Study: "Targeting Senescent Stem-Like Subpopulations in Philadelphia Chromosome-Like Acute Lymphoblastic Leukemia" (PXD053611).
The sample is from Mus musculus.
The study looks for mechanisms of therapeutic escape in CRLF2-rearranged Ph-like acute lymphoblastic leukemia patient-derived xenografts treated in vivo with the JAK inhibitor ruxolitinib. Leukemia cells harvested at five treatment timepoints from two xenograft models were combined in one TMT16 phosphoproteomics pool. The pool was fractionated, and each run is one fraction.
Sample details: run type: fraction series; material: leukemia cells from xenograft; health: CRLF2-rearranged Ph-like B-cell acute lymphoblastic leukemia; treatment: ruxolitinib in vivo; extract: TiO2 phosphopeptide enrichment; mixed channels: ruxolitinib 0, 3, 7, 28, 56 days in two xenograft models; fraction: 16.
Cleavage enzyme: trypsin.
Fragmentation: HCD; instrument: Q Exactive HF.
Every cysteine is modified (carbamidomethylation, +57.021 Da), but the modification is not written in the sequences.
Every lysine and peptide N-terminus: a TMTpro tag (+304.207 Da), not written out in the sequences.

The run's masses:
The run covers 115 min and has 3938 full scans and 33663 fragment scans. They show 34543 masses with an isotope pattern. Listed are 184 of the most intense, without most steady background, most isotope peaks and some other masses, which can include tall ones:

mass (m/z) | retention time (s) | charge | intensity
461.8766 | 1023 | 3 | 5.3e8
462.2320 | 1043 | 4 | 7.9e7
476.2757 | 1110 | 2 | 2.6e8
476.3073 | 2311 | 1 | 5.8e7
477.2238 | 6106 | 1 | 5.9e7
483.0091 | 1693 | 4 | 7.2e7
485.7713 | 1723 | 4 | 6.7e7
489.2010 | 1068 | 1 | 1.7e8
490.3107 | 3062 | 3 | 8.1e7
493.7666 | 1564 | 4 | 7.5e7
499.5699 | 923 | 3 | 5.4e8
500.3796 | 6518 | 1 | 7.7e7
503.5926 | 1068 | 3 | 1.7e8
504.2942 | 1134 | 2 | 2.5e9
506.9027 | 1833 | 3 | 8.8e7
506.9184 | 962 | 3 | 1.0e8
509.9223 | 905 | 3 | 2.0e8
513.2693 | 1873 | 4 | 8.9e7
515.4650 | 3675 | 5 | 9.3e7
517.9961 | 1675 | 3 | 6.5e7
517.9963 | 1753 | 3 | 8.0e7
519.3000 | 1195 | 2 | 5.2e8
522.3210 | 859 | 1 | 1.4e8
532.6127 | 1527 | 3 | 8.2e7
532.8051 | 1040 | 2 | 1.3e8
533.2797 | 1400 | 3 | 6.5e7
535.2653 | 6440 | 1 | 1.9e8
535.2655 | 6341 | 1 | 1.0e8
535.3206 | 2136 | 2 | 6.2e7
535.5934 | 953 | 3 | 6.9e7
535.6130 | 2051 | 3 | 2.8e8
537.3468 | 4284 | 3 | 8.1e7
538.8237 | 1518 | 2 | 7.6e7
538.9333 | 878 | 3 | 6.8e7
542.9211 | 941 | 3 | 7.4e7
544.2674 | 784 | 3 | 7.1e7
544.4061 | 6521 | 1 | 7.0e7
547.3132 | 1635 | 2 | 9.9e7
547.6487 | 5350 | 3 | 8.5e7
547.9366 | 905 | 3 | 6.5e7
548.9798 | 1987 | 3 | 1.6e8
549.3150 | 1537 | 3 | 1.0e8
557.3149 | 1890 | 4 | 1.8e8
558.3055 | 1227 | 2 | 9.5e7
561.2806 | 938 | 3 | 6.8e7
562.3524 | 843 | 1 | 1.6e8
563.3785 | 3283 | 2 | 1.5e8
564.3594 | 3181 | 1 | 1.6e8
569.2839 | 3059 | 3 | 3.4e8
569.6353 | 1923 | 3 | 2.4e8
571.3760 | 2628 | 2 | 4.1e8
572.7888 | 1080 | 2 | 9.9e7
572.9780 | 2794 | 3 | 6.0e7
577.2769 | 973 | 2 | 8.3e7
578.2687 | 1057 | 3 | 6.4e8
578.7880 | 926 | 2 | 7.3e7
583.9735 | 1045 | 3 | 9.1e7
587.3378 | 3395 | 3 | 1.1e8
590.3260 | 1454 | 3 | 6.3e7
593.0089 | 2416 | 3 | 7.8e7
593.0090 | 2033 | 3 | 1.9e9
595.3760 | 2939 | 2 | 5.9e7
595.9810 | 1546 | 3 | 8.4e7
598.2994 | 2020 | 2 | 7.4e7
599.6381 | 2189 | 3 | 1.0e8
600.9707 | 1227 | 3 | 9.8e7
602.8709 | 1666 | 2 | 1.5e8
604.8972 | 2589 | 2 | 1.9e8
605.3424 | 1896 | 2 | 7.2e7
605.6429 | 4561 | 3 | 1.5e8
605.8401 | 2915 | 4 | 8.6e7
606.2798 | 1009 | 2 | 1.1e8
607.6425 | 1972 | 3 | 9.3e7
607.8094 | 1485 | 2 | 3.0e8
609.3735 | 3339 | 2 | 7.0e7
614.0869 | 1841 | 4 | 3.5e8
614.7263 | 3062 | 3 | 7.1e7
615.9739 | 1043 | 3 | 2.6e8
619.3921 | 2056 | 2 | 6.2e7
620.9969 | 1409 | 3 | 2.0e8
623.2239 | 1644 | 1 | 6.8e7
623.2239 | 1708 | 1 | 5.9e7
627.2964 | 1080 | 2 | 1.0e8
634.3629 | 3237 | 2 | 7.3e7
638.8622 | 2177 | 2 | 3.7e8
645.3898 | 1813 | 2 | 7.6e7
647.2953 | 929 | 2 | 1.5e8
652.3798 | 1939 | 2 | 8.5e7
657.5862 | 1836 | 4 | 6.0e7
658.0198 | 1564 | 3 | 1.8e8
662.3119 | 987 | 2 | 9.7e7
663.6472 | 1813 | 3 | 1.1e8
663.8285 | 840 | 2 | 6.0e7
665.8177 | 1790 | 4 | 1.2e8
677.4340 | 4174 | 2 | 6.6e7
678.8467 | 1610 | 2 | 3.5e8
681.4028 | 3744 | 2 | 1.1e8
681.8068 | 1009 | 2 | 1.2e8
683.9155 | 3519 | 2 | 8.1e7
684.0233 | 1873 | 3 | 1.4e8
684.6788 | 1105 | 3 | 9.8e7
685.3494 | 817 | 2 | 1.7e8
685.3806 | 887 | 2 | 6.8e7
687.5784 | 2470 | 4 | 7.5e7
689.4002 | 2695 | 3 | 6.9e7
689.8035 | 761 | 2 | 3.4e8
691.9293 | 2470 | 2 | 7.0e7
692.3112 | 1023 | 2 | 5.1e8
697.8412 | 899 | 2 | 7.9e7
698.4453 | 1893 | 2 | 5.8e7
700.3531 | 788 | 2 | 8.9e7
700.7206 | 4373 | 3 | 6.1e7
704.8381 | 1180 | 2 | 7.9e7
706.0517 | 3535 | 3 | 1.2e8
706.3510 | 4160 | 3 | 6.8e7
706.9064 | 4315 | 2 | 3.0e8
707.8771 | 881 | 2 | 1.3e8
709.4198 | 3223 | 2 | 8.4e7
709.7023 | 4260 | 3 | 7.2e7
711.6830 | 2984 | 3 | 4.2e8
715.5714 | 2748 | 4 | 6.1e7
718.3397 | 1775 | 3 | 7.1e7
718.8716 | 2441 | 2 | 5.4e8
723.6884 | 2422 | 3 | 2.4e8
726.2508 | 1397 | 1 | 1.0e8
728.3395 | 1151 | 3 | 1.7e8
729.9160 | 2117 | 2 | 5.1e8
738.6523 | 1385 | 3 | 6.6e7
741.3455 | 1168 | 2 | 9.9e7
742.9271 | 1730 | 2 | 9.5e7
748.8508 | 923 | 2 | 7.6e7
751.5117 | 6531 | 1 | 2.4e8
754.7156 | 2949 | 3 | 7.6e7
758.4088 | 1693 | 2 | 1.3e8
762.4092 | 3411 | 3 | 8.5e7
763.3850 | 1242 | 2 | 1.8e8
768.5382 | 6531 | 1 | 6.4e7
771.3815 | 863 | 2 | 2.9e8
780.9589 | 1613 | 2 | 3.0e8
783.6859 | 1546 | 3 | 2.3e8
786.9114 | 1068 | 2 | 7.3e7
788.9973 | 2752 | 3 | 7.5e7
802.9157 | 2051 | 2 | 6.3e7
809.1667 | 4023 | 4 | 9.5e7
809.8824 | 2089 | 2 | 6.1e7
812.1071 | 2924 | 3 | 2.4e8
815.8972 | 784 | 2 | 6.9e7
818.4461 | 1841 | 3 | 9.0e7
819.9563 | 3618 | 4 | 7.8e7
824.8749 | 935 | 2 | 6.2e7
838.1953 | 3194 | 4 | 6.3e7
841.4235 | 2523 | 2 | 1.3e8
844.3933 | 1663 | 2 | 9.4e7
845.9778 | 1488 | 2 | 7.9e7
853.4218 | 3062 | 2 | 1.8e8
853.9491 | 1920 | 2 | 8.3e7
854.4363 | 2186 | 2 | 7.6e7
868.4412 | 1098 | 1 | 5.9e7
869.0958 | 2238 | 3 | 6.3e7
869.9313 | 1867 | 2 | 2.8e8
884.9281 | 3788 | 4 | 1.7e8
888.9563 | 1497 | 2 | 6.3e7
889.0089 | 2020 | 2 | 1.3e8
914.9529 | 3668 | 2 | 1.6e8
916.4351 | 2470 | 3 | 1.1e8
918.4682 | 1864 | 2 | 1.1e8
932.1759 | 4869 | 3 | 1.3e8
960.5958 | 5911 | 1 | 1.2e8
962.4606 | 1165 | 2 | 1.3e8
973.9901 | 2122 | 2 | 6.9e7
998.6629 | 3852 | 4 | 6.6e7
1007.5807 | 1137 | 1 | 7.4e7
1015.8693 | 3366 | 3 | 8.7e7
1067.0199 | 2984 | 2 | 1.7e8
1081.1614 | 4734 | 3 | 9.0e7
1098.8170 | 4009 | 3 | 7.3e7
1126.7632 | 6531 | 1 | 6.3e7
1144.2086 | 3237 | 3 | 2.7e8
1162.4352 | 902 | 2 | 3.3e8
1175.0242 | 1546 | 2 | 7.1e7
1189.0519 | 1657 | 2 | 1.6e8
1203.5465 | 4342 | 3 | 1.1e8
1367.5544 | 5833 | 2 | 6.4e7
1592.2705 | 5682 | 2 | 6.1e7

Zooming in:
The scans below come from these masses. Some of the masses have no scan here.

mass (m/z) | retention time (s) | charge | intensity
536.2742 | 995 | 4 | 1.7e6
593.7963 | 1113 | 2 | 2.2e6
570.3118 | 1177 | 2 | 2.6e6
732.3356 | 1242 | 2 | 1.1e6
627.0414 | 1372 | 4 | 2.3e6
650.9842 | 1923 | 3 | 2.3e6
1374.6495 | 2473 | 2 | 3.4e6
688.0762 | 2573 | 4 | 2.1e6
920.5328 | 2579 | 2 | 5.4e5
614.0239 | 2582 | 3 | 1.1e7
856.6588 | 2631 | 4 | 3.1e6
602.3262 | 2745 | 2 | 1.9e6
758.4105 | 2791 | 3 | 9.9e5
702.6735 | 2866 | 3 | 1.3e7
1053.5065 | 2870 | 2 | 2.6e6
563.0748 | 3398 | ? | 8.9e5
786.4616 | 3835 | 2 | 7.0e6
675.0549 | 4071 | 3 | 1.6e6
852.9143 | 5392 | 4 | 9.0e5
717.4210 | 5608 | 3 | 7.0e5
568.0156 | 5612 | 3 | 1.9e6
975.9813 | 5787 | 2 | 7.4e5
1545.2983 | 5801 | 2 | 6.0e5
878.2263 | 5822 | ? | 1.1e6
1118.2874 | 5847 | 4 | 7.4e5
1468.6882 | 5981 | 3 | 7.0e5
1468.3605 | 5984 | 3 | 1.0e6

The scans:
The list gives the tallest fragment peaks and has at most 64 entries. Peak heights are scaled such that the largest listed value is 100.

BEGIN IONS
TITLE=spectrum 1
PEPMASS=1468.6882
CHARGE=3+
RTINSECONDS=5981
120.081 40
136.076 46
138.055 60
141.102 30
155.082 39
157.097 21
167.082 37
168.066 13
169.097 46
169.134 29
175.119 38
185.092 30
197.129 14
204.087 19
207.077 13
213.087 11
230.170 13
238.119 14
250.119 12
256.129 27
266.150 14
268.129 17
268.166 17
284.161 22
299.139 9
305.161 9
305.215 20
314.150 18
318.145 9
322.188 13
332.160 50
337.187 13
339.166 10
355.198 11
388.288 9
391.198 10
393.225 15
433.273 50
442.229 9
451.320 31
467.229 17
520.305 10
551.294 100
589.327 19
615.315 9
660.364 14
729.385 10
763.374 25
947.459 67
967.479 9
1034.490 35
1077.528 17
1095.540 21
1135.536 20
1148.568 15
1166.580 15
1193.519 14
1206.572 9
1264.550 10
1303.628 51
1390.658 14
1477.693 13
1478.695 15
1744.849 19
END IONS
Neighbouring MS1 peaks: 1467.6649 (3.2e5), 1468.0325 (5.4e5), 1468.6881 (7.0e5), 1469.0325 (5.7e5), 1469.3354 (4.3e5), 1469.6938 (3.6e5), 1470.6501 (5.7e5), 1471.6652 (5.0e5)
Potential peptides:
1. QSS[Phospho]ASGYQAPSTPSFPVSPAYYPGLSSPATSPSPDSAAFR with an M+2 precursor	moderate
2. QSSAS[Phospho]GYQAPSTPSFPVSPAYYPGLSSPATSPSPDSAAFR with an M+2 precursor	very weak
Same sequence; the site is what is uncertain.
Annotated peaks, taking the likeliest candidate: 175.12 (y1); 322.19 (y2); 393.23 (y3); 551.29 (y5); 763.37 (y7); 947.46 (y9); 1034.49 (y10); 1135.54 (y11); 1206.57 (y12); 1303.63 (y13); 1390.66 (y14); 1477.69 (y15); 1744.85 (y18); 433.27 (b1); 520.31 (b2); 1193.52 (b8); 1264.55 (b9); 305.16 (y2-NH3); 589.33 (b3-H3PO4); 660.36 (b4-H3PO4); 967.48 (b7-H3PO4); 1095.54 (b8-H3PO4); 1166.58 (b9-H3PO4); 141.10 (AP-CO internal); 155.08 (PG internal); 157.10 (PS-CO internal); 167.08 (PS-H2O internal); 169.10 (AP internal); 169.13 (PV-CO internal); 185.09 (PS internal); 197.13 (PV internal); 213.09 (PD internal); 238.12 (APS-H2O internal); 256.13 (APS internal); 266.15 (PVS-H2O internal); 268.17 (PGL internal); 284.16 (PVS internal); 314.15 (PSF-H2O internal); 318.15 (YPG internal); 332.16 (PSF internal); 355.20 (VSPA internal); 442.23 (PGLSS internal); 615.32 (PSFPVS internal); 120.08 (immonium F); 136.08 (immonium Y); 305.22 (whole tag); 1478.70 (y15 isotope)

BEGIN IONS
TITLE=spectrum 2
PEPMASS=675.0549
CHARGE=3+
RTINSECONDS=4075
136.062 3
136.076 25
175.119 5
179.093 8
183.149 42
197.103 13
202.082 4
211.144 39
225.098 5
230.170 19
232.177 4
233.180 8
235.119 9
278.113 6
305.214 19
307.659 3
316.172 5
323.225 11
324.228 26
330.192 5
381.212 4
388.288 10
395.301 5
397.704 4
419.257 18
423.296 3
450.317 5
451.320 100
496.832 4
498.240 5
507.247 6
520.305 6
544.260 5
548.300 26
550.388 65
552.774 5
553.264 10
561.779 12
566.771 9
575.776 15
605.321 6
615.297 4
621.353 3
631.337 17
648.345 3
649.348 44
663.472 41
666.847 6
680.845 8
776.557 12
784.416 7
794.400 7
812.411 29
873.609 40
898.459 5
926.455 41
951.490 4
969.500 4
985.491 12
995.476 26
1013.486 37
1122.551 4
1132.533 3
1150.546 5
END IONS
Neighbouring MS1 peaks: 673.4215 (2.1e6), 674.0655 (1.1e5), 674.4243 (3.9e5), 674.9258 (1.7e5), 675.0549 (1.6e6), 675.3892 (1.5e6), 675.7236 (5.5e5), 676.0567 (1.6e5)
Potential peptides:
1. NETYNSHPLLVK	very strong
Annotated peaks: 451.32 (y1); 550.39 (y2); 663.47 (y3); 776.56 (y4); 873.61 (y5); 419.26 (b1); 548.30 (b2); 649.35 (b3); 812.41 (b4); 926.46 (b5); 1013.49 (b6); 1150.55 (b7); 575.78 (b7++); 680.85 (b9++); 631.34 (b3-H2O); 794.40 (b4-H2O); 995.48 (b6-H2O); 1132.53 (b7-H2O); 566.77 (b7-H2O++); 615.30 (b8-H2O++); 520.31 (a2); 621.35 (a3); 784.42 (a4); 898.46 (a5); 985.49 (a6); 1122.55 (a7); 183.15 (PL-CO internal); 197.10 (SH-CO internal); 202.08 (NS internal); 211.14 (PL internal); 225.10 (SH internal); 235.12 (HP internal); 278.11 (YN internal); 324.23 (PLL internal); 423.30 (PLLV internal); 136.08 (immonium Y); 305.21 (whole tag)

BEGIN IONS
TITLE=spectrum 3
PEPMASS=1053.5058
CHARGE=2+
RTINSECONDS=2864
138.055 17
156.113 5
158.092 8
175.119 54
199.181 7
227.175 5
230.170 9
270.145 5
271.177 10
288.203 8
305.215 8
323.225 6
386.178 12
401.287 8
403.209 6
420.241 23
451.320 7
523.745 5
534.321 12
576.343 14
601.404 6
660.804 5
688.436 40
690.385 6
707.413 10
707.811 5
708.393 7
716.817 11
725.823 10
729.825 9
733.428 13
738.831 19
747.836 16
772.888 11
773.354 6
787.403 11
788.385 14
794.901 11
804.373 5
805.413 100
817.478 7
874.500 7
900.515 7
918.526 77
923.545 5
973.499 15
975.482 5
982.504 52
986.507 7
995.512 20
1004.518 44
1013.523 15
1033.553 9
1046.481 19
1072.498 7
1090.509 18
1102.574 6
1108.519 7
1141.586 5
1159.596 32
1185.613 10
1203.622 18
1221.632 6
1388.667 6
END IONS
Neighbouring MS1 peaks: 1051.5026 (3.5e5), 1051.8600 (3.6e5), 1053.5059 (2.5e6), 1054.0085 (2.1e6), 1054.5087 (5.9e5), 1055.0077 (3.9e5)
Potential peptides:
1. DRGGDTS[Phospho]DTESSIIIR	strong
Annotated peaks: 175.12 (y1); 288.20 (y2); 401.29 (y3); 601.40 (y5); 688.44 (y6); 817.48 (y7); 918.53 (y8); 1033.55 (y9); 420.24 (b1); 576.34 (b2); 690.39 (b4); 805.41 (b5); 158.09 (y1-NH3); 271.18 (y2-NH3); 900.52 (y8-H2O); 1102.57 (y10-H3PO4); 1203.62 (y11-H3PO4); 794.90 (y15-H3PO4++); 787.40 (b5-H2O); 788.39 (b5-NH3); 975.48 (b7-H3PO4); 1090.51 (b8-H3PO4); 660.80 (b10-H3PO4++); 747.84 (b12-H3PO4++); 804.37 (b13-H3PO4++); 1004.52 (parent-H3PO4++); 199.18 (II-CO internal); 227.18 (II internal); 386.18 (RGGD internal); 305.22 (whole tag)

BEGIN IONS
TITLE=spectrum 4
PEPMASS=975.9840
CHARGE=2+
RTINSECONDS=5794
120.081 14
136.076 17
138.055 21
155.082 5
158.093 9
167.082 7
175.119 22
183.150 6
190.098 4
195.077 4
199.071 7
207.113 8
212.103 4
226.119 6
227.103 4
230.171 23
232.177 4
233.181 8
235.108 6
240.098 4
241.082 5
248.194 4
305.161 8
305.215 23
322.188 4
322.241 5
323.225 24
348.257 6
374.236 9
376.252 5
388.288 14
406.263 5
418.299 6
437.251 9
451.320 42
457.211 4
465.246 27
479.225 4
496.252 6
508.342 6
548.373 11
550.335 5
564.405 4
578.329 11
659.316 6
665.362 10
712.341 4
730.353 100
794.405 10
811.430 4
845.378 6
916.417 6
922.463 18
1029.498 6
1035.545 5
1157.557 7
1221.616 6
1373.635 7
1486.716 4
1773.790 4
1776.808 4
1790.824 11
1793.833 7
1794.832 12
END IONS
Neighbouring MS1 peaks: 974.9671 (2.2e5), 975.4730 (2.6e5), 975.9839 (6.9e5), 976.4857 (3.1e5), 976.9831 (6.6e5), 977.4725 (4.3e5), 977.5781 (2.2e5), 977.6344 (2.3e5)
Potential peptides:
1. CLSEQIADAYSSFR	very strong
Annotated peaks: 175.12 (y1); 322.19 (y2); 496.25 (y4); 659.32 (y5); 730.35 (y6); 845.38 (y7); 916.42 (y8); 1029.50 (y9); 1157.56 (y10); 1373.64 (y12); 1486.72 (y13); 465.25 (b1); 578.33 (b2); 665.36 (b3); 794.41 (b4); 922.46 (b5); 1035.55 (b6); 1221.62 (b8); 158.09 (y1-NH3); 305.16 (y2-NH3); 479.23 (y4-NH3); 712.34 (y6-H2O); 437.25 (a1); 550.34 (a2); 207.11 (AY-CO internal); 235.11 (AY internal); 120.08 (immonium F); 136.08 (immonium Y); 305.22 (whole tag)

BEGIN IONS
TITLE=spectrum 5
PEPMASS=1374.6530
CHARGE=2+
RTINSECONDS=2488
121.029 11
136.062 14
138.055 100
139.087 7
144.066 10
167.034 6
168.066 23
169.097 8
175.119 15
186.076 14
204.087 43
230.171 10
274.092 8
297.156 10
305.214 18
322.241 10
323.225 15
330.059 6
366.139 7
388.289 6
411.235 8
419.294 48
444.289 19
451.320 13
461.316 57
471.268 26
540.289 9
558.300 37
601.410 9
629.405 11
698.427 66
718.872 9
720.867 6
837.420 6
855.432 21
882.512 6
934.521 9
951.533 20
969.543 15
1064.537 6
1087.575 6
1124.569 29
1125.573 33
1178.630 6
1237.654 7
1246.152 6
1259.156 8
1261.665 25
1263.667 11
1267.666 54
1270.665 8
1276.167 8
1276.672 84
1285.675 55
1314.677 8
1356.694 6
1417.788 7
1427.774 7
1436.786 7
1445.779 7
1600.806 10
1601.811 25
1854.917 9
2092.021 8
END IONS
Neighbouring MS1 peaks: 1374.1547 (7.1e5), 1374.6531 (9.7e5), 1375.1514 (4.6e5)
Potential peptides:
1. RPAS[Phospho]PSS[Phospho]PEHLPATPAESPAQR with an M+1 precursor	weak
2. RPAS[Phospho]PSSPEHLPAT[Phospho]PAESPAQR with an M+1 precursor	very weak
3. RPASPSS[Phospho]PEHLPAT[Phospho]PAESPAQR with an M+1 precursor	very weak
4. RPASPS[Phospho]S[Phospho]PEHLPATPAESPAQR with an M+1 precursor	very weak
Same sequence; the site is what is uncertain.
Annotated peaks, taking the likeliest candidate: 175.12 (y1); 471.27 (y4); 558.30 (y5); 855.43 (y8); 1124.57 (y11); 1237.65 (y12); 1600.81 (y15); 461.32 (b1); 629.41 (b3); 540.29 (y5-H2O); 837.42 (y8-H2O); 1356.69 (y13-H2O); 698.43 (b4-H3PO4); 882.51 (b6-H3PO4); 2092.02 (b17-H3PO4); 601.41 (a3); 297.16 (PAQ internal); 305.21 (whole tag); 1125.57 (y11 isotope); 1601.81 (y15 isotope)

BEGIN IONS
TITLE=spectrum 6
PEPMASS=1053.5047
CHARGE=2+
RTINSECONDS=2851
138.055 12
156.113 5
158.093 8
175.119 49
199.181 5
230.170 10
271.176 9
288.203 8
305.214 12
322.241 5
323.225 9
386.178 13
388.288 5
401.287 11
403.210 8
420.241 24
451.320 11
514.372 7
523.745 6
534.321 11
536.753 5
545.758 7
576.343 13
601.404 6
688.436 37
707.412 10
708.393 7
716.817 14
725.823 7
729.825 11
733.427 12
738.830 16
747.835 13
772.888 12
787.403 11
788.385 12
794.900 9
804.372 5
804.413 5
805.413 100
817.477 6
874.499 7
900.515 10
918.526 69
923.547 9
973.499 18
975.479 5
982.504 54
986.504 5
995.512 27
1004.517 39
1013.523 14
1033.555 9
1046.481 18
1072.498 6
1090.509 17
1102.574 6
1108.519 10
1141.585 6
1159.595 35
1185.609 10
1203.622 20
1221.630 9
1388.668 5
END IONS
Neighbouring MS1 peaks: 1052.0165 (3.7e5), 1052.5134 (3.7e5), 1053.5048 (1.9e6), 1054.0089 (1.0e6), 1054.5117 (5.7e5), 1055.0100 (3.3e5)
The same precursor as scan 3 and at about the same time. Recurring here: scan 3's y1, y2, y3, y5, y6, y7, y8 and y9.
Potential peptides:
1. DRGGDTS[Phospho]DTESSIIIR	strong
Annotated peaks: 175.12 (y1); 288.20 (y2); 401.29 (y3); 514.37 (y4); 601.40 (y5); 688.44 (y6); 817.48 (y7); 918.53 (y8); 1033.56 (y9); 420.24 (b1); 576.34 (b2); 805.41 (b5); 158.09 (y1-NH3); 271.18 (y2-NH3); 900.52 (y8-H2O); 1102.57 (y10-H3PO4); 1203.62 (y11-H3PO4); 794.90 (y15-H3PO4++); 787.40 (b5-H2O); 788.39 (b5-NH3); 975.48 (b7-H3PO4); 1090.51 (b8-H3PO4); 545.76 (b8-H3PO4++); 747.84 (b12-H3PO4++); 804.37 (b13-H3PO4++); 1004.52 (parent-H3PO4++); 386.18 (RGGD internal); 305.21 (whole tag)

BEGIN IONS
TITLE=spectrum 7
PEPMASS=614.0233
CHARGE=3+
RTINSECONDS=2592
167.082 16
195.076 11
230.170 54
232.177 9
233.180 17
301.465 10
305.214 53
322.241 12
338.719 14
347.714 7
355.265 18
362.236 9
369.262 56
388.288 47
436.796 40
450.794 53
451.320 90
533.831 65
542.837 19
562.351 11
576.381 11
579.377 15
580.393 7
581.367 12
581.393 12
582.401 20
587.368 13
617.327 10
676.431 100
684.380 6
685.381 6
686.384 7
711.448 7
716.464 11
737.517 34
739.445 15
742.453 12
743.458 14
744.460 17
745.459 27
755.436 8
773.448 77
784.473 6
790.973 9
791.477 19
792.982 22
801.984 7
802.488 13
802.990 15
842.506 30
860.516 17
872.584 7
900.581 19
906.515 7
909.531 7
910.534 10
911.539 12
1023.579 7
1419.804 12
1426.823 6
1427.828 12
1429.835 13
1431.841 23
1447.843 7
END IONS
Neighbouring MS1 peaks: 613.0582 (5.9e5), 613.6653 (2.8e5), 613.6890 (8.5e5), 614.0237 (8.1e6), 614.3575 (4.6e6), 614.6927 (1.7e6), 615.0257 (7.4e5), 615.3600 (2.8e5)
Potential peptides:
1. KYPS[Phospho]PQK	strong
Annotated peaks: 451.32 (y1); 579.38 (y2); 676.43 (y3); 338.72 (y3++); 737.52 (b1); 369.26 (b1++); 900.58 (b2); 450.79 (b2++); 562.35 (y2-NH3); 745.46 (y4-H3PO4); 842.51 (y5-H3PO4); 533.83 (b4-H3PO4++); 872.58 (a2); 581.37 (parent-H3PO4+++); 305.21 (whole tag)

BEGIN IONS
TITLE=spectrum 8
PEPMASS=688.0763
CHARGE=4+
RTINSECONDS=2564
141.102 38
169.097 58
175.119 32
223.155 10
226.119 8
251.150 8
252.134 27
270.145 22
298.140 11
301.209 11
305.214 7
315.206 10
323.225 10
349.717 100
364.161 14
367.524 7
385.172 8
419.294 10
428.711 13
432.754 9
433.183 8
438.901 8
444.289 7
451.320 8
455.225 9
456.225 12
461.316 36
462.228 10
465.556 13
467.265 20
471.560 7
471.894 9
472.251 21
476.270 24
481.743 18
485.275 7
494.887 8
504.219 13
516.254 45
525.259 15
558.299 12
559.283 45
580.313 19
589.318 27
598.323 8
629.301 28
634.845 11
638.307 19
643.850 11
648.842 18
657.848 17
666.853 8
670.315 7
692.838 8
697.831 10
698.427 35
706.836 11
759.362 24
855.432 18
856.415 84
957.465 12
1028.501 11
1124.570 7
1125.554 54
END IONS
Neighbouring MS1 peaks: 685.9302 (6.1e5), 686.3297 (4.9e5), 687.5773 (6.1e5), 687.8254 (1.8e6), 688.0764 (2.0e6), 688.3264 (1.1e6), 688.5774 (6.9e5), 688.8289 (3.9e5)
Potential peptides:
1. RPASPS[Phospho]SPEHLPAT[Phospho]PAESPAQ[Deamidated]R with an M+1 precursor	moderate
Annotated peaks: 175.12 (y1); 472.25 (y4); 559.28 (y5); 759.36 (y7); 856.42 (y8); 428.71 (y8++); 461.32 (b1); 315.21 (b3++); 455.23 (y4-NH3); 670.32 (y6-H2O); 698.43 (b4-H2O); 349.72 (b4-H2O++); 481.74 (b6-H2O++); 485.28 (b7-H3PO4++); 525.26 (b7-H2O++); 598.32 (b9-H3PO4++); 638.31 (b9-H2O++); 666.85 (b10-H3PO4++); 706.84 (b10-H2O++); 141.10 (PA-CO internal); 169.10 (PA internal); 223.16 (HL-CO internal); 251.15 (HL internal); 298.14 (PAE internal); 364.16 (PEH internal); 385.17 (PAES internal); 305.21 (whole tag)

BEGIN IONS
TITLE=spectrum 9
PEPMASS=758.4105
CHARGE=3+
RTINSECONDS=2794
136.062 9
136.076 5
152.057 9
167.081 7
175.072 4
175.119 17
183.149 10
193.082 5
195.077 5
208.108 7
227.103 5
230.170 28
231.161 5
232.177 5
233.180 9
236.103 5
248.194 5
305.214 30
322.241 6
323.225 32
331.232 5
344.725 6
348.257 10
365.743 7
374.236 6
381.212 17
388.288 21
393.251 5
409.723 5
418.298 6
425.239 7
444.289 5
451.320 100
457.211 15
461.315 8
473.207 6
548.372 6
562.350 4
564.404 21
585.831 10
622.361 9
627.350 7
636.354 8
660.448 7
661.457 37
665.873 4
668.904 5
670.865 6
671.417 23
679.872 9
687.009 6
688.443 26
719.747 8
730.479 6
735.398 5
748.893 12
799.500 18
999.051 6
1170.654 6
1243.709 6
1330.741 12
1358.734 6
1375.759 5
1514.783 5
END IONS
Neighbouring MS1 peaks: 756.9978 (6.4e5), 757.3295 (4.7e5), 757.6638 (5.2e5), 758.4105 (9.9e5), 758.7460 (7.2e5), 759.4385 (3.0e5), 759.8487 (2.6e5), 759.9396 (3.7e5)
Potential peptides:
1. RINPPSSGGTSSS[Phospho]PIK	strong
Annotated peaks: 451.32 (y1); 564.40 (y2); 661.46 (y3); 331.23 (y3++); 461.32 (b1); 231.16 (b1++); 688.44 (b3); 344.73 (b3++); 393.25 (b4++); 1170.65 (b9); 585.83 (b9++); 636.35 (b10++); 1358.73 (b11); 679.87 (b11++); 730.48 (y4-H3PO4); 365.74 (y4-H3PO4++); 671.42 (b3-NH3); 627.35 (b10-H2O++); 670.87 (b11-H2O++); 1514.78 (b13-H3PO4); 660.45 (a3); 1330.74 (a11); 175.07 (SS internal); 305.21 (whole tag)

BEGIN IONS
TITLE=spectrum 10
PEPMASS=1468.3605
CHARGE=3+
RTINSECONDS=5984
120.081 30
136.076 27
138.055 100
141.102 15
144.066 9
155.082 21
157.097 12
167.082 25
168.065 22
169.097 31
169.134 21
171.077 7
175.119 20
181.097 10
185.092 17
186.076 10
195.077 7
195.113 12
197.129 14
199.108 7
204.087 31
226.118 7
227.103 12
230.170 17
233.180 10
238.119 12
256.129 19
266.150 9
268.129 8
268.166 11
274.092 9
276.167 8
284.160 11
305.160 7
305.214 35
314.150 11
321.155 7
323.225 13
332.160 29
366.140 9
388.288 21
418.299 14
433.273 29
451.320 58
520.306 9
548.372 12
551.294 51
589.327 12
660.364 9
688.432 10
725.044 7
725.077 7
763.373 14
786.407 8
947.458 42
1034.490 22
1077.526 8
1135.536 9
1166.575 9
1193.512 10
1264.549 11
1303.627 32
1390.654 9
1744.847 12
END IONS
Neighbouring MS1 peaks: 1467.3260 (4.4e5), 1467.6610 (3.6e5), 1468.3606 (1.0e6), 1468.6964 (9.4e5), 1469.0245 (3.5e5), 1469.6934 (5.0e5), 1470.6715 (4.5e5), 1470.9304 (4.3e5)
Potential peptides:
1. QSS[Phospho]ASGYQAPSTPSFPVSPAYYPGLSSPATSPSPDSAAFR with an M+1 precursor	weak
2. QSSAS[Phospho]GYQAPSTPSFPVSPAYYPGLSSPATSPSPDSAAFR with an M+1 precursor	very weak
3. QSSASGY[Phospho]QAPSTPSFPVSPAYYPGLSSPATSPSPDSAAFR with an M+1 precursor	very weak
Same sequence; the site is what is uncertain.
Annotated peaks, taking the likeliest candidate: 175.12 (y1); 551.29 (y5); 763.37 (y7); 947.46 (y9); 1034.49 (y10); 1135.54 (y11); 1303.63 (y13); 1390.65 (y14); 1744.85 (y18); 433.27 (b1); 520.31 (b2); 1193.51 (b8); 1264.55 (b9); 305.16 (y2-NH3); 589.33 (b3-H3PO4); 660.36 (b4-H3PO4); 1166.58 (b9-H3PO4); 238.12 (APS-H2O internal); 256.13 (APS internal); 266.15 (PVS-H2O internal); 268.17 (PGL internal); 284.16 (PVS internal); 314.15 (PSF-H2O internal); 332.16 (PSF internal); 120.08 (immonium F); 136.08 (immonium Y); 305.21 (whole tag)

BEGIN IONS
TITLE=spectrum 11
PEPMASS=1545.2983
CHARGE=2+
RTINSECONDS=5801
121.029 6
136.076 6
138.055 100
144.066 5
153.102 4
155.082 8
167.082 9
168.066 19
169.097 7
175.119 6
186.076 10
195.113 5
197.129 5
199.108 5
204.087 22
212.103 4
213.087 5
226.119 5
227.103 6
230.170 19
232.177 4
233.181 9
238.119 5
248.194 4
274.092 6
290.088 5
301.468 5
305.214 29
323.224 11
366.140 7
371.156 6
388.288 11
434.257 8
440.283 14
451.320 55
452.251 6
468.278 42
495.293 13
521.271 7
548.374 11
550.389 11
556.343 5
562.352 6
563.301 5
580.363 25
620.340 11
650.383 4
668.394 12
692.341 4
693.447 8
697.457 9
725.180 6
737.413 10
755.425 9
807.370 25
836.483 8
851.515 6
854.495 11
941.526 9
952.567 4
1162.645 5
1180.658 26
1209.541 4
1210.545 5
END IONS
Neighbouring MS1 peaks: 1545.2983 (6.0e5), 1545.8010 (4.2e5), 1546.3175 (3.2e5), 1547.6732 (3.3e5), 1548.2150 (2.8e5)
Potential peptides:
1. EEEDVSSEPEASPSADTTILFVK with an M+1 precursor	strong
Annotated peaks: 451.32 (y1); 550.39 (y2); 697.46 (y3); 434.26 (b1); 563.30 (b2); 692.34 (b3); 807.37 (b4); 1209.54 (b8); 305.21 (whole tag); 1210.55 (b8 isotope)

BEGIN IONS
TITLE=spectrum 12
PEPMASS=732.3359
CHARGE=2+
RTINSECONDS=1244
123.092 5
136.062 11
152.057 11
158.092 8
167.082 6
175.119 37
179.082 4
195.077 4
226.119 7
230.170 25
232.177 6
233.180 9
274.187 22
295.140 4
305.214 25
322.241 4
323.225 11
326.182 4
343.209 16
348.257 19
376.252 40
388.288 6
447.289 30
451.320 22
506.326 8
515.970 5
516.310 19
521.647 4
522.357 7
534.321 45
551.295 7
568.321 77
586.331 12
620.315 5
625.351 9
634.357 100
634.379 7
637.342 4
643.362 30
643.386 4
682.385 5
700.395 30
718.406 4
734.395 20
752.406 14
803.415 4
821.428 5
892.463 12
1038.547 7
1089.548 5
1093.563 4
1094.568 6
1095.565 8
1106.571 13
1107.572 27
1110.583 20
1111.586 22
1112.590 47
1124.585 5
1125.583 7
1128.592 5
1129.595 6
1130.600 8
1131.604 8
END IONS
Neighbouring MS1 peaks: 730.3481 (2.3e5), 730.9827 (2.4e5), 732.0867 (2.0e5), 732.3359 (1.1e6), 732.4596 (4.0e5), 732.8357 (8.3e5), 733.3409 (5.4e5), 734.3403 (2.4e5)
Potential peptides:
1. AASPS[Phospho]PQS[Phospho]VR	weak
2. AAS[Phospho]PSPQS[Phospho]VR	weak
Same sequence; the site is what is uncertain.
Annotated peaks, taking the likeliest candidate: 175.12 (y1); 274.19 (y2); 376.25 (b1); 447.29 (b2); 534.32 (b3); 158.09 (y1-NH3); 343.21 (y3-H3PO4); 568.32 (y5-H3PO4); 516.31 (b3-H2O); 700.40 (b5-H3PO4); 348.26 (a1); 506.33 (a3); 305.21 (whole tag)

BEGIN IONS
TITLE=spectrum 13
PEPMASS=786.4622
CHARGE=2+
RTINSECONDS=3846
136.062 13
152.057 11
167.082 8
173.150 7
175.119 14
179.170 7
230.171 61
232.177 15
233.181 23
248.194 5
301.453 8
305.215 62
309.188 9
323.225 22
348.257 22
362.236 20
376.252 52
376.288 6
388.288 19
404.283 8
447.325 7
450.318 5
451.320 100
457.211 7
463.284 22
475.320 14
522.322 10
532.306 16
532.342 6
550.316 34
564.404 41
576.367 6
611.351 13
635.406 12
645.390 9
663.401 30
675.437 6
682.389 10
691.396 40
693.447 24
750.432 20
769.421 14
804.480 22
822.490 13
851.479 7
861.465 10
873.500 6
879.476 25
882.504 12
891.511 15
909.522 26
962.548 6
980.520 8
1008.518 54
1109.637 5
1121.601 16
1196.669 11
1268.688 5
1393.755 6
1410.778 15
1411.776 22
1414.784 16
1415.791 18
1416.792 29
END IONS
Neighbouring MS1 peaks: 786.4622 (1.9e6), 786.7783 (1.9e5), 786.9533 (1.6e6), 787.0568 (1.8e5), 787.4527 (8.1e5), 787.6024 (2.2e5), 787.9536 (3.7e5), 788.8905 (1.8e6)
Potential peptides:
1. ASSLSEELK	very strong
Annotated peaks: 451.32 (y1); 564.40 (y2); 693.45 (y3); 822.49 (y4); 909.52 (y5); 1109.64 (y7); 1196.67 (y8); 376.25 (b1); 463.28 (b2); 550.32 (b3); 663.40 (b4); 750.43 (b5); 879.48 (b6); 1008.52 (b7); 1121.60 (b8); 675.44 (y3-H2O); 804.48 (y4-H2O); 891.51 (y5-H2O); 532.31 (b3-H2O); 645.39 (b4-H2O); 861.47 (b6-H2O); 348.26 (a1); 522.32 (a3); 635.41 (a4); 851.48 (a6); 980.52 (a7); 305.22 (whole tag)
Likely co-fragmented peptide: GLTDLSACK, 2+, precursor 786.95. Ions: 475.32 (b2); 576.37 (b3); 611.35 (y2); 682.39 (y3); 691.40 (b4); 769.42 (y4); 882.50 (y5); 962.55 (b7)

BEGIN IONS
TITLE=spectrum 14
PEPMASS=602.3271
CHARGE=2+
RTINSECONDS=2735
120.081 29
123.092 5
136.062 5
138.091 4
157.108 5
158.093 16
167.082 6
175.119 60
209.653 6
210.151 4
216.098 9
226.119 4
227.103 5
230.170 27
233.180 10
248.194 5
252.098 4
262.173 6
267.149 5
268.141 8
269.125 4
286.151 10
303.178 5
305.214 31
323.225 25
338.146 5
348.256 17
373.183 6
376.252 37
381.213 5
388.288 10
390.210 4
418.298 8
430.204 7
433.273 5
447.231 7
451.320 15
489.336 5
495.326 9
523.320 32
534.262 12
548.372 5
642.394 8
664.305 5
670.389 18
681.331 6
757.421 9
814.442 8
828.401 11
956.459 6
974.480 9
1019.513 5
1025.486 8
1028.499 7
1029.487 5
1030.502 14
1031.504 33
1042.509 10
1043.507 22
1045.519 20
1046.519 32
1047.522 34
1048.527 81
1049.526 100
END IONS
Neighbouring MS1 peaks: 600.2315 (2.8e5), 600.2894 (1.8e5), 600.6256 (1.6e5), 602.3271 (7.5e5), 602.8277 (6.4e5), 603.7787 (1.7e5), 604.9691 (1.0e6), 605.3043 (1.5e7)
Potential peptides:
1. AFFSGSQR	very strong
Annotated peaks: 175.12 (y1); 303.18 (y2); 390.21 (y3); 447.23 (y4); 534.26 (y5); 681.33 (y6); 828.40 (y7); 376.25 (b1); 523.32 (b2); 670.39 (b3); 757.42 (b4); 814.44 (b5); 157.11 (y1-H2O); 158.09 (y1-NH3); 286.15 (y2-NH3); 373.18 (y3-NH3); 430.20 (y4-NH3); 664.31 (y6-NH3); 348.26 (a1); 495.33 (a2); 642.39 (a3); 120.08 (immonium F); 305.21 (whole tag)

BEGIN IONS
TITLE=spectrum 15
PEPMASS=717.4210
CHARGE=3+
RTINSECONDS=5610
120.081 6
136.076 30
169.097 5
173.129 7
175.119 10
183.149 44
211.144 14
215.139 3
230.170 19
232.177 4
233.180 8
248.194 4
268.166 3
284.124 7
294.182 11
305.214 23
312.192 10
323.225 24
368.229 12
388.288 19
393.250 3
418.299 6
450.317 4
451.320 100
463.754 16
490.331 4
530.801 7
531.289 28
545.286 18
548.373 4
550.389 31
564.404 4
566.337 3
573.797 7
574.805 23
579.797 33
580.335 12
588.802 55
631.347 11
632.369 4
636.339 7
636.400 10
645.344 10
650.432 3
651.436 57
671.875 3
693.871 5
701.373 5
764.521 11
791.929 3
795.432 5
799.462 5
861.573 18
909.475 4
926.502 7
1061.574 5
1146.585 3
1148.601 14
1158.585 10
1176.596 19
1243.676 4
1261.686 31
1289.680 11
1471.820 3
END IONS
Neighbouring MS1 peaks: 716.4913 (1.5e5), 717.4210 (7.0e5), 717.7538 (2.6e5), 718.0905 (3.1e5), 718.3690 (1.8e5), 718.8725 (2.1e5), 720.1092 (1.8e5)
Potential peptides:
1. RSTYNYSLPITVK	very strong
Annotated peaks: 451.32 (y1); 550.39 (y2); 651.44 (y3); 764.52 (y4); 861.57 (y5); 926.50 (b5); 463.75 (b5++); 545.29 (b6++); 1176.60 (b7); 588.80 (b7++); 1289.68 (b8); 645.34 (b8++); 693.87 (b9++); 632.37 (b3-NH3); 795.43 (b4-NH3); 909.48 (b5-NH3); 1158.59 (b7-H2O); 579.80 (b7-H2O++); 636.34 (b8-H2O++); 791.93 (b11-H2O++); 1148.60 (a7); 1261.69 (a8); 183.15 (LP-CO internal); 211.14 (LP internal); 215.14 (IT internal); 294.18 (PIT-H2O internal); 312.19 (PIT internal); 136.08 (immonium Y); 305.21 (whole tag)

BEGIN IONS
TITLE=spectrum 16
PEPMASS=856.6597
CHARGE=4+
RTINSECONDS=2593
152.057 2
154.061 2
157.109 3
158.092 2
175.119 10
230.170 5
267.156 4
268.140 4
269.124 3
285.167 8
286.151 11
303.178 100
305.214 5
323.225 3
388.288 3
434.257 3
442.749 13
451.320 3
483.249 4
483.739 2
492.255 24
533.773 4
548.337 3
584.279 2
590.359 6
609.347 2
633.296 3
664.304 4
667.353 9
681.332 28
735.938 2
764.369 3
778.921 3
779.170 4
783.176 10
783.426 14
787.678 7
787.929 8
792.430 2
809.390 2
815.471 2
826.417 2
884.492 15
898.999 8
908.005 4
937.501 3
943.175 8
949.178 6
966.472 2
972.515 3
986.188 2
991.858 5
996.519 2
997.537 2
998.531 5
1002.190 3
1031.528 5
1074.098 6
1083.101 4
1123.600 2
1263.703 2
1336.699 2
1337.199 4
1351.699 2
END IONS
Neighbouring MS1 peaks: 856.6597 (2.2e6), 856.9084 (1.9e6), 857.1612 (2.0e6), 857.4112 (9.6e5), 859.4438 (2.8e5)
Potential peptides: no reliable match

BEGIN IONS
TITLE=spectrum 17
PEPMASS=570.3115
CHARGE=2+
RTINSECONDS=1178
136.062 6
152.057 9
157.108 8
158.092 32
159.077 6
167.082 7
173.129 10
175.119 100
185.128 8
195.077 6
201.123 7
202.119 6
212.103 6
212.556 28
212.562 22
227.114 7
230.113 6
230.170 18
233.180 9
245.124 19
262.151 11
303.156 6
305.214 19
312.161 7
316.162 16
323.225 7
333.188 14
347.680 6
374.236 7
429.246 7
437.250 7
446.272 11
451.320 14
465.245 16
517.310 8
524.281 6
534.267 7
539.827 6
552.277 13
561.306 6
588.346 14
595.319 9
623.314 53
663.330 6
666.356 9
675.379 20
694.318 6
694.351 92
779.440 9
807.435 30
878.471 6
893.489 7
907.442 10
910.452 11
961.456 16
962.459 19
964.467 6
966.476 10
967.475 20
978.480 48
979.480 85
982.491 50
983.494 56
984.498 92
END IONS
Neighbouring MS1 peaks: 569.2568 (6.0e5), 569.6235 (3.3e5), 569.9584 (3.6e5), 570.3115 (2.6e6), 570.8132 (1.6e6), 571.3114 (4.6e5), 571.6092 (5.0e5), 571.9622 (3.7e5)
Potential peptides:
1. CSAALASR	very strong
Annotated peaks: 175.12 (y1); 262.15 (y2); 333.19 (y3); 446.27 (y4); 517.31 (y5); 588.35 (y6); 675.38 (y7); 465.25 (b1); 552.28 (b2); 623.31 (b3); 694.35 (b4); 807.44 (b5); 878.47 (b6); 157.11 (y1-H2O); 158.09 (y1-NH3); 245.12 (y2-NH3); 316.16 (y3-NH3); 429.25 (y4-NH3); 534.27 (b2-H2O); 437.25 (a1); 524.28 (a2); 595.32 (a3); 666.36 (a4); 779.44 (a5); 561.31 (parent-H2O++); 159.08 (SA internal); 185.13 (AL internal); 212.10 (SAA-H2O internal); 230.11 (SAA internal); 305.21 (whole tag)

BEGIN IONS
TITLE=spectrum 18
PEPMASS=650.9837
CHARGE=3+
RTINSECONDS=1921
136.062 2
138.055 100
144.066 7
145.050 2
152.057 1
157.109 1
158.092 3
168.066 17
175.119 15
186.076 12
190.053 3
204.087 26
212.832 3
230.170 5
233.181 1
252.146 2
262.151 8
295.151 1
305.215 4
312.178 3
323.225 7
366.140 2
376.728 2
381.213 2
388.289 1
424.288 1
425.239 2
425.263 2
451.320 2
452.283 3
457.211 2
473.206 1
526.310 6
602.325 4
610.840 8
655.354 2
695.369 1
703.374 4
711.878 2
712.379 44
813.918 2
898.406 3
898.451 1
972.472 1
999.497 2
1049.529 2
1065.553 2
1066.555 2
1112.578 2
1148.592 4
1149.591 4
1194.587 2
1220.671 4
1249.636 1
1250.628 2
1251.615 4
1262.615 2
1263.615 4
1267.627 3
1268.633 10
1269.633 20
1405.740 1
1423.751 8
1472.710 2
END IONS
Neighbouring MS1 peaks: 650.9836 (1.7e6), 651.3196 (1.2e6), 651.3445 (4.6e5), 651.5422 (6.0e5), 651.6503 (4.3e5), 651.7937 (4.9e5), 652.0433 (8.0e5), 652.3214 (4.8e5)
Potential peptides:
1. FN[Glycan:HexNAc2Hex2]ETLHR	strong
Annotated peaks: 175.12 (y1); 312.18 (y2); 425.26 (y3); 526.31 (y4); 655.35 (y5); 452.28 (b1); 695.37 (b3); 157.11 (y1-H2O); 158.09 (y1-NH3); 295.15 (y2-NH3); 424.29 (a1); 138.06 (HexNAc fragment oxonium); 144.07 (HexNAc fragment oxonium); 168.07 (HexNAc-2H2O oxonium); 186.08 (HexNAc-H2O oxonium); 204.09 (HexNAc oxonium); 366.14 (HexHexNAc oxonium); 610.84 (Y0++); 712.38 (Y1++); 813.92 (Y2++); 1220.67 (Y0); 1423.75 (Y1); 305.22 (whole tag)

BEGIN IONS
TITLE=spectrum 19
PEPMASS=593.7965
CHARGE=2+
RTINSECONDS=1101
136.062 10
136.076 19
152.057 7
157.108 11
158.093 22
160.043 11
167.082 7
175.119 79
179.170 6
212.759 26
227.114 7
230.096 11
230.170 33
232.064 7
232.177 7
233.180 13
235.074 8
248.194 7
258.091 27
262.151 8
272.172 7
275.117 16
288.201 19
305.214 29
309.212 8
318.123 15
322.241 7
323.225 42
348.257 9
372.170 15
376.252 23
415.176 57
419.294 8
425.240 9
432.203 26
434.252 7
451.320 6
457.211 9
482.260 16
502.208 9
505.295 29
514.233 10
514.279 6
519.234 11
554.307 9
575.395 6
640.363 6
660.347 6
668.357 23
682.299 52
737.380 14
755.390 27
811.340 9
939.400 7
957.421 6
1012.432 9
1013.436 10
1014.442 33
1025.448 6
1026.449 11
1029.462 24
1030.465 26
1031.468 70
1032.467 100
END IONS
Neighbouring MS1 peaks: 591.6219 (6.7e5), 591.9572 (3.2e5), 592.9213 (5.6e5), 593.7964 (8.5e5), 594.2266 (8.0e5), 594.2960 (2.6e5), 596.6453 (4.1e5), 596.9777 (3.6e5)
Potential peptides:
1. AEYSPCR	very strong
Annotated peaks: 175.12 (y1); 432.20 (y3); 519.23 (y4); 682.30 (y5); 811.34 (y6); 376.25 (b1); 505.30 (b2); 668.36 (b3); 755.39 (b4); 157.11 (y1-H2O); 158.09 (y1-NH3); 318.12 (y2-NH3); 415.18 (y3-NH3); 502.21 (y4-NH3); 737.38 (b4-H2O); 348.26 (a1); 640.36 (a3); 136.08 (immonium Y); 305.21 (whole tag)

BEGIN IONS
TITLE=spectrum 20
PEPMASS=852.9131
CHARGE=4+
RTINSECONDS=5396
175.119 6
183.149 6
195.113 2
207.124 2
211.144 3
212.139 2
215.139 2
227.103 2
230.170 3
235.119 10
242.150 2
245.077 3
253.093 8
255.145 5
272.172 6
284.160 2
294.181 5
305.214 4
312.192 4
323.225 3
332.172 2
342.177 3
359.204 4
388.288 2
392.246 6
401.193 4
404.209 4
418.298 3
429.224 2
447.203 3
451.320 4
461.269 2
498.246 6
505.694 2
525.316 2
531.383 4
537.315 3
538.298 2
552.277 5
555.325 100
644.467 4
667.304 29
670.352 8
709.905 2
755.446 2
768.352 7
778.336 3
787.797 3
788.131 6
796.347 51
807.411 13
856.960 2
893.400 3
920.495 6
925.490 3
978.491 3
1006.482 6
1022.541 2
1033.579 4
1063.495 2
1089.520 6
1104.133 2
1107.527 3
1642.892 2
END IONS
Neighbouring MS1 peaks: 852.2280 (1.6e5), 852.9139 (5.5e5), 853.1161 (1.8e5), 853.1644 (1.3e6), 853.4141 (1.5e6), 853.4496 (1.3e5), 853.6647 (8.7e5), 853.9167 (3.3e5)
Potential peptides:
1. SCEEPLT[Phospho]PPPHSPTSMLQ[Deamidated]LIHDPVSPR with an M+1 precursor	weak
2. SCEEPLTPPPHS[Phospho]PTSMLQLIHDPVSPR with an M+2 precursor	very weak
3. SCEEPLT[Phospho]PPPHSPTSMLQLIHDPVSPR with an M+2 precursor	very weak
4. SCEEPLTPPPHSPTS[Phospho]MLQLIHDPVSPR with an M+2 precursor	very weak
Annotated peaks, taking the likeliest candidate: 175.12 (y1); 272.17 (y2); 359.20 (y3); 555.33 (y5); 670.35 (y6); 807.41 (y7); 404.21 (y7++); 920.50 (y8); 1033.58 (y9); 392.25 (b1); 552.28 (b2); 255.15 (y2-NH3); 342.18 (y3-NH3); 537.32 (y5-H2O); 538.30 (y5-NH3); 183.15 (PL-CO internal); 195.11 (PP internal); 207.12 (PH-CO internal); 211.14 (PL internal); 227.10 (EP internal); 235.12 (PH internal); 253.09 (HD internal); 284.16 (PVS internal); 332.17 (PPH internal); 429.22 (PPPH internal); 305.21 (whole tag)

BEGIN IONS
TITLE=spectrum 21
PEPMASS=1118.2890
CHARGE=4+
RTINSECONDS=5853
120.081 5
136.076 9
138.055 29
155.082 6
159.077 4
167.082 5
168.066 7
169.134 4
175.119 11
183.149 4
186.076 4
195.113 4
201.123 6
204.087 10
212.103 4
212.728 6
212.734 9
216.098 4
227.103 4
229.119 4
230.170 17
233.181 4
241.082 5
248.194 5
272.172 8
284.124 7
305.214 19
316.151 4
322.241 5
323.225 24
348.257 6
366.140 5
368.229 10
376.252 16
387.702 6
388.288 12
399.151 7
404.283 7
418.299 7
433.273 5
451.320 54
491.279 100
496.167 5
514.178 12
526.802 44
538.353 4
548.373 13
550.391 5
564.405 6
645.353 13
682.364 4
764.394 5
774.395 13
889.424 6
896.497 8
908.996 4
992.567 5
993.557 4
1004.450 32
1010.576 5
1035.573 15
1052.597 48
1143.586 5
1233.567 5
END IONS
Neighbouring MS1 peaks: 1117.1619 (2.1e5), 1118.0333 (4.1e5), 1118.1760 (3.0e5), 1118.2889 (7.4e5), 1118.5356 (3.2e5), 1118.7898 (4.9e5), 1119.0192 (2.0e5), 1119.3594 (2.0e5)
Potential peptides:
1. ADPGEDDLGGTVDIVES[Phospho]EPENEHGVELLDPNNSIRVPR with an M+2 precursor	very weak
2. ADPGEDDLGGT[Phospho]VDIVESEPENEHGVELLDPNNSIRVPR with an M+2 precursor	very weak
Same sequence; the site is what is uncertain.
Annotated peaks, taking the likeliest candidate: 175.12 (y1); 272.17 (y2); 1052.60 (y9); 526.80 (y9++); 376.25 (b1); 491.28 (b2); 645.35 (b4); 774.40 (b5); 889.42 (b6); 1004.45 (b7); 1035.57 (y9-NH3); 348.26 (a1); 155.08 (PG internal); 159.08 (GT internal); 201.12 (TV internal); 212.10 (PN internal); 216.10 (GGT internal); 227.10 (EP internal); 229.12 (DL internal); 284.12 (PGE internal); 316.15 (TVD internal); 399.15 (DPGE internal); 514.18 (PGEDD internal); 682.36 (PNNSIR internal); 305.21 (whole tag)

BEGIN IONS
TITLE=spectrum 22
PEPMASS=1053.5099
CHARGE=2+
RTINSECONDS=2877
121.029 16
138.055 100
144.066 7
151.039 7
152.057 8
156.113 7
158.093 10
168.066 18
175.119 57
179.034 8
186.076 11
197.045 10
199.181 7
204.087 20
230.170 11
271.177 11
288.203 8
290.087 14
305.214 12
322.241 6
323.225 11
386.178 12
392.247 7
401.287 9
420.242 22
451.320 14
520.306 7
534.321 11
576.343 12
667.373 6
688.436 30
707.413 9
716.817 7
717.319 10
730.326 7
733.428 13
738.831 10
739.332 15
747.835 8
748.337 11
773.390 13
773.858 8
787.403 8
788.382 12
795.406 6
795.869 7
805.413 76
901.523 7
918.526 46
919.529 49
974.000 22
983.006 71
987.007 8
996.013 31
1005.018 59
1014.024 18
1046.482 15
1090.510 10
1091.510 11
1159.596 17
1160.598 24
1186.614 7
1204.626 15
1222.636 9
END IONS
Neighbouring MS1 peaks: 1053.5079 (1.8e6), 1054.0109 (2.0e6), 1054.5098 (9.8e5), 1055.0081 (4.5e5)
Same precursor as scan 3 and at about the same time. The peaks in common include that scan's b1, b2, b5, y1, y2, y3, y6 and y8.
Potential peptides:
1. DRGGDTS[Phospho]DTESSIIIR	moderate
2. DRGGDT[Phospho]SDTESSIIIR	very weak
Same sequence; the site is what is uncertain.
Annotated peaks, taking the likeliest candidate: 175.12 (y1); 288.20 (y2); 401.29 (y3); 688.44 (y6); 918.53 (y8); 420.24 (b1); 576.34 (b2); 805.41 (b5); 158.09 (y1-NH3); 271.18 (y2-NH3); 787.40 (b5-H2O); 788.38 (b5-NH3); 1090.51 (b8-H3PO4); 747.84 (b12-H3PO4++); 392.25 (a1); 386.18 (RGGD internal); 305.21 (whole tag); 748.34 (b12-H3PO4++ isotope); 919.53 (y8 isotope); 1091.51 (b8-H3PO4 isotope)

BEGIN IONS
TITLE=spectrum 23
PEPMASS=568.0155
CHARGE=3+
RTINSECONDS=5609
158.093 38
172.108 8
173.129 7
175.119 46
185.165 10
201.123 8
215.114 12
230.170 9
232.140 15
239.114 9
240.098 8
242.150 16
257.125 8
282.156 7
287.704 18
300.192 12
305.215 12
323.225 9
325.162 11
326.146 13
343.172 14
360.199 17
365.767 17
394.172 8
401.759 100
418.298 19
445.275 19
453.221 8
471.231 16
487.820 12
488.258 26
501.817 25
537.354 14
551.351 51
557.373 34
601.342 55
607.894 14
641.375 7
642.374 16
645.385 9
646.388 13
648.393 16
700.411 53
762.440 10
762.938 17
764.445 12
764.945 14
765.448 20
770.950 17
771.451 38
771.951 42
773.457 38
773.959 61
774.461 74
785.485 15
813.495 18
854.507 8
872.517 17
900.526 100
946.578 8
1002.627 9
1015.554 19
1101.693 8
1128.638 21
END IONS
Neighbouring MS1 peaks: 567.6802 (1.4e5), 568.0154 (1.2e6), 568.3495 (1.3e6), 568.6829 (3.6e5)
Potential peptides:
1. LRLDSIVIQQGR	very strong
Annotated peaks: 175.12 (y1); 232.14 (y2); 360.20 (y3); 488.26 (y4); 601.34 (y5); 700.41 (y6); 813.50 (y7); 900.53 (y8); 1015.55 (y9); 1128.64 (y10); 418.30 (b1); 287.70 (b2++); 401.76 (b4++); 445.28 (b5++); 1002.63 (b6); 501.82 (b6++); 1101.69 (b7); 551.35 (b7++); 607.89 (b8++); 158.09 (y1-NH3); 215.11 (y2-NH3); 343.17 (y3-NH3); 471.23 (y4-NH3); 557.37 (b2-NH3); 785.49 (b4-NH3); 872.52 (b5-NH3); 173.13 (SI-CO internal); 201.12 (SI internal); 242.15 (IQ internal); 257.13 (QQ internal); 300.19 (SIV internal); 305.22 (whole tag)

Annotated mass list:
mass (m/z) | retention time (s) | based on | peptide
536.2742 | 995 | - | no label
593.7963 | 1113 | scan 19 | AEYSPCR
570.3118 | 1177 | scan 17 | CSAALASR
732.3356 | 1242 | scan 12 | AASPS[Phospho]PQS[Phospho]VR (site uncertain)
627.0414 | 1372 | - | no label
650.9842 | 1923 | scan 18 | FN[Glycan:HexNAc2Hex2]ETLHR
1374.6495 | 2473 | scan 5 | RPAS[Phospho]PSS[Phospho]PEHLPATPAESPAQR with an M+1 precursor (site uncertain)
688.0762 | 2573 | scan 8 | RPASPS[Phospho]SPEHLPAT[Phospho]PAESPAQ[Deamidated]R with an M+1 precursor (uncertain)
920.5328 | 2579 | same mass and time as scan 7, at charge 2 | KYPS[Phospho]PQK
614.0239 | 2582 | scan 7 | KYPS[Phospho]PQK
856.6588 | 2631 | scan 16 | no label
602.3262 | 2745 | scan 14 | AFFSGSQR
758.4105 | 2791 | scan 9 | RINPPSSGGTSSS[Phospho]PIK
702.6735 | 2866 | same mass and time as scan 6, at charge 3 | DRGGDTS[Phospho]DTESSIIIR
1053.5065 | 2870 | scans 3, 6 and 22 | DRGGDTS[Phospho]DTESSIIIR
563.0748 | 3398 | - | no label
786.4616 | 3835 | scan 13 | ASSLSEELK
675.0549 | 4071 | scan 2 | NETYNSHPLLVK
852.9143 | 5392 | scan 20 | SCEEPLT[Phospho]PPPHSPTSMLQ[Deamidated]LIHDPVSPR with an M+1 precursor (modification uncertain)
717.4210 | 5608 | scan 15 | RSTYNYSLPITVK
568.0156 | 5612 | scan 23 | LRLDSIVIQQGR
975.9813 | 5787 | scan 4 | CLSEQIADAYSSFR
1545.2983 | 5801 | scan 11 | EEEDVSSEPEASPSADTTILFVK with an M+1 precursor
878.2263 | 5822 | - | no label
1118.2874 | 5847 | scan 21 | ADPGEDDLGGTVDIVES[Phospho]EPENEHGVELLDPNNSIRVPR with an M+2 precursor (only a guess)
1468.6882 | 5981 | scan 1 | QSS[Phospho]ASGYQAPSTPSFPVSPAYYPGLSSPATSPSPDSAAFR with an M+2 precursor (site uncertain)
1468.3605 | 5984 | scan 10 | QSS[Phospho]ASGYQAPSTPSFPVSPAYYPGLSSPATSPSPDSAAFR with an M+1 precursor (site uncertain)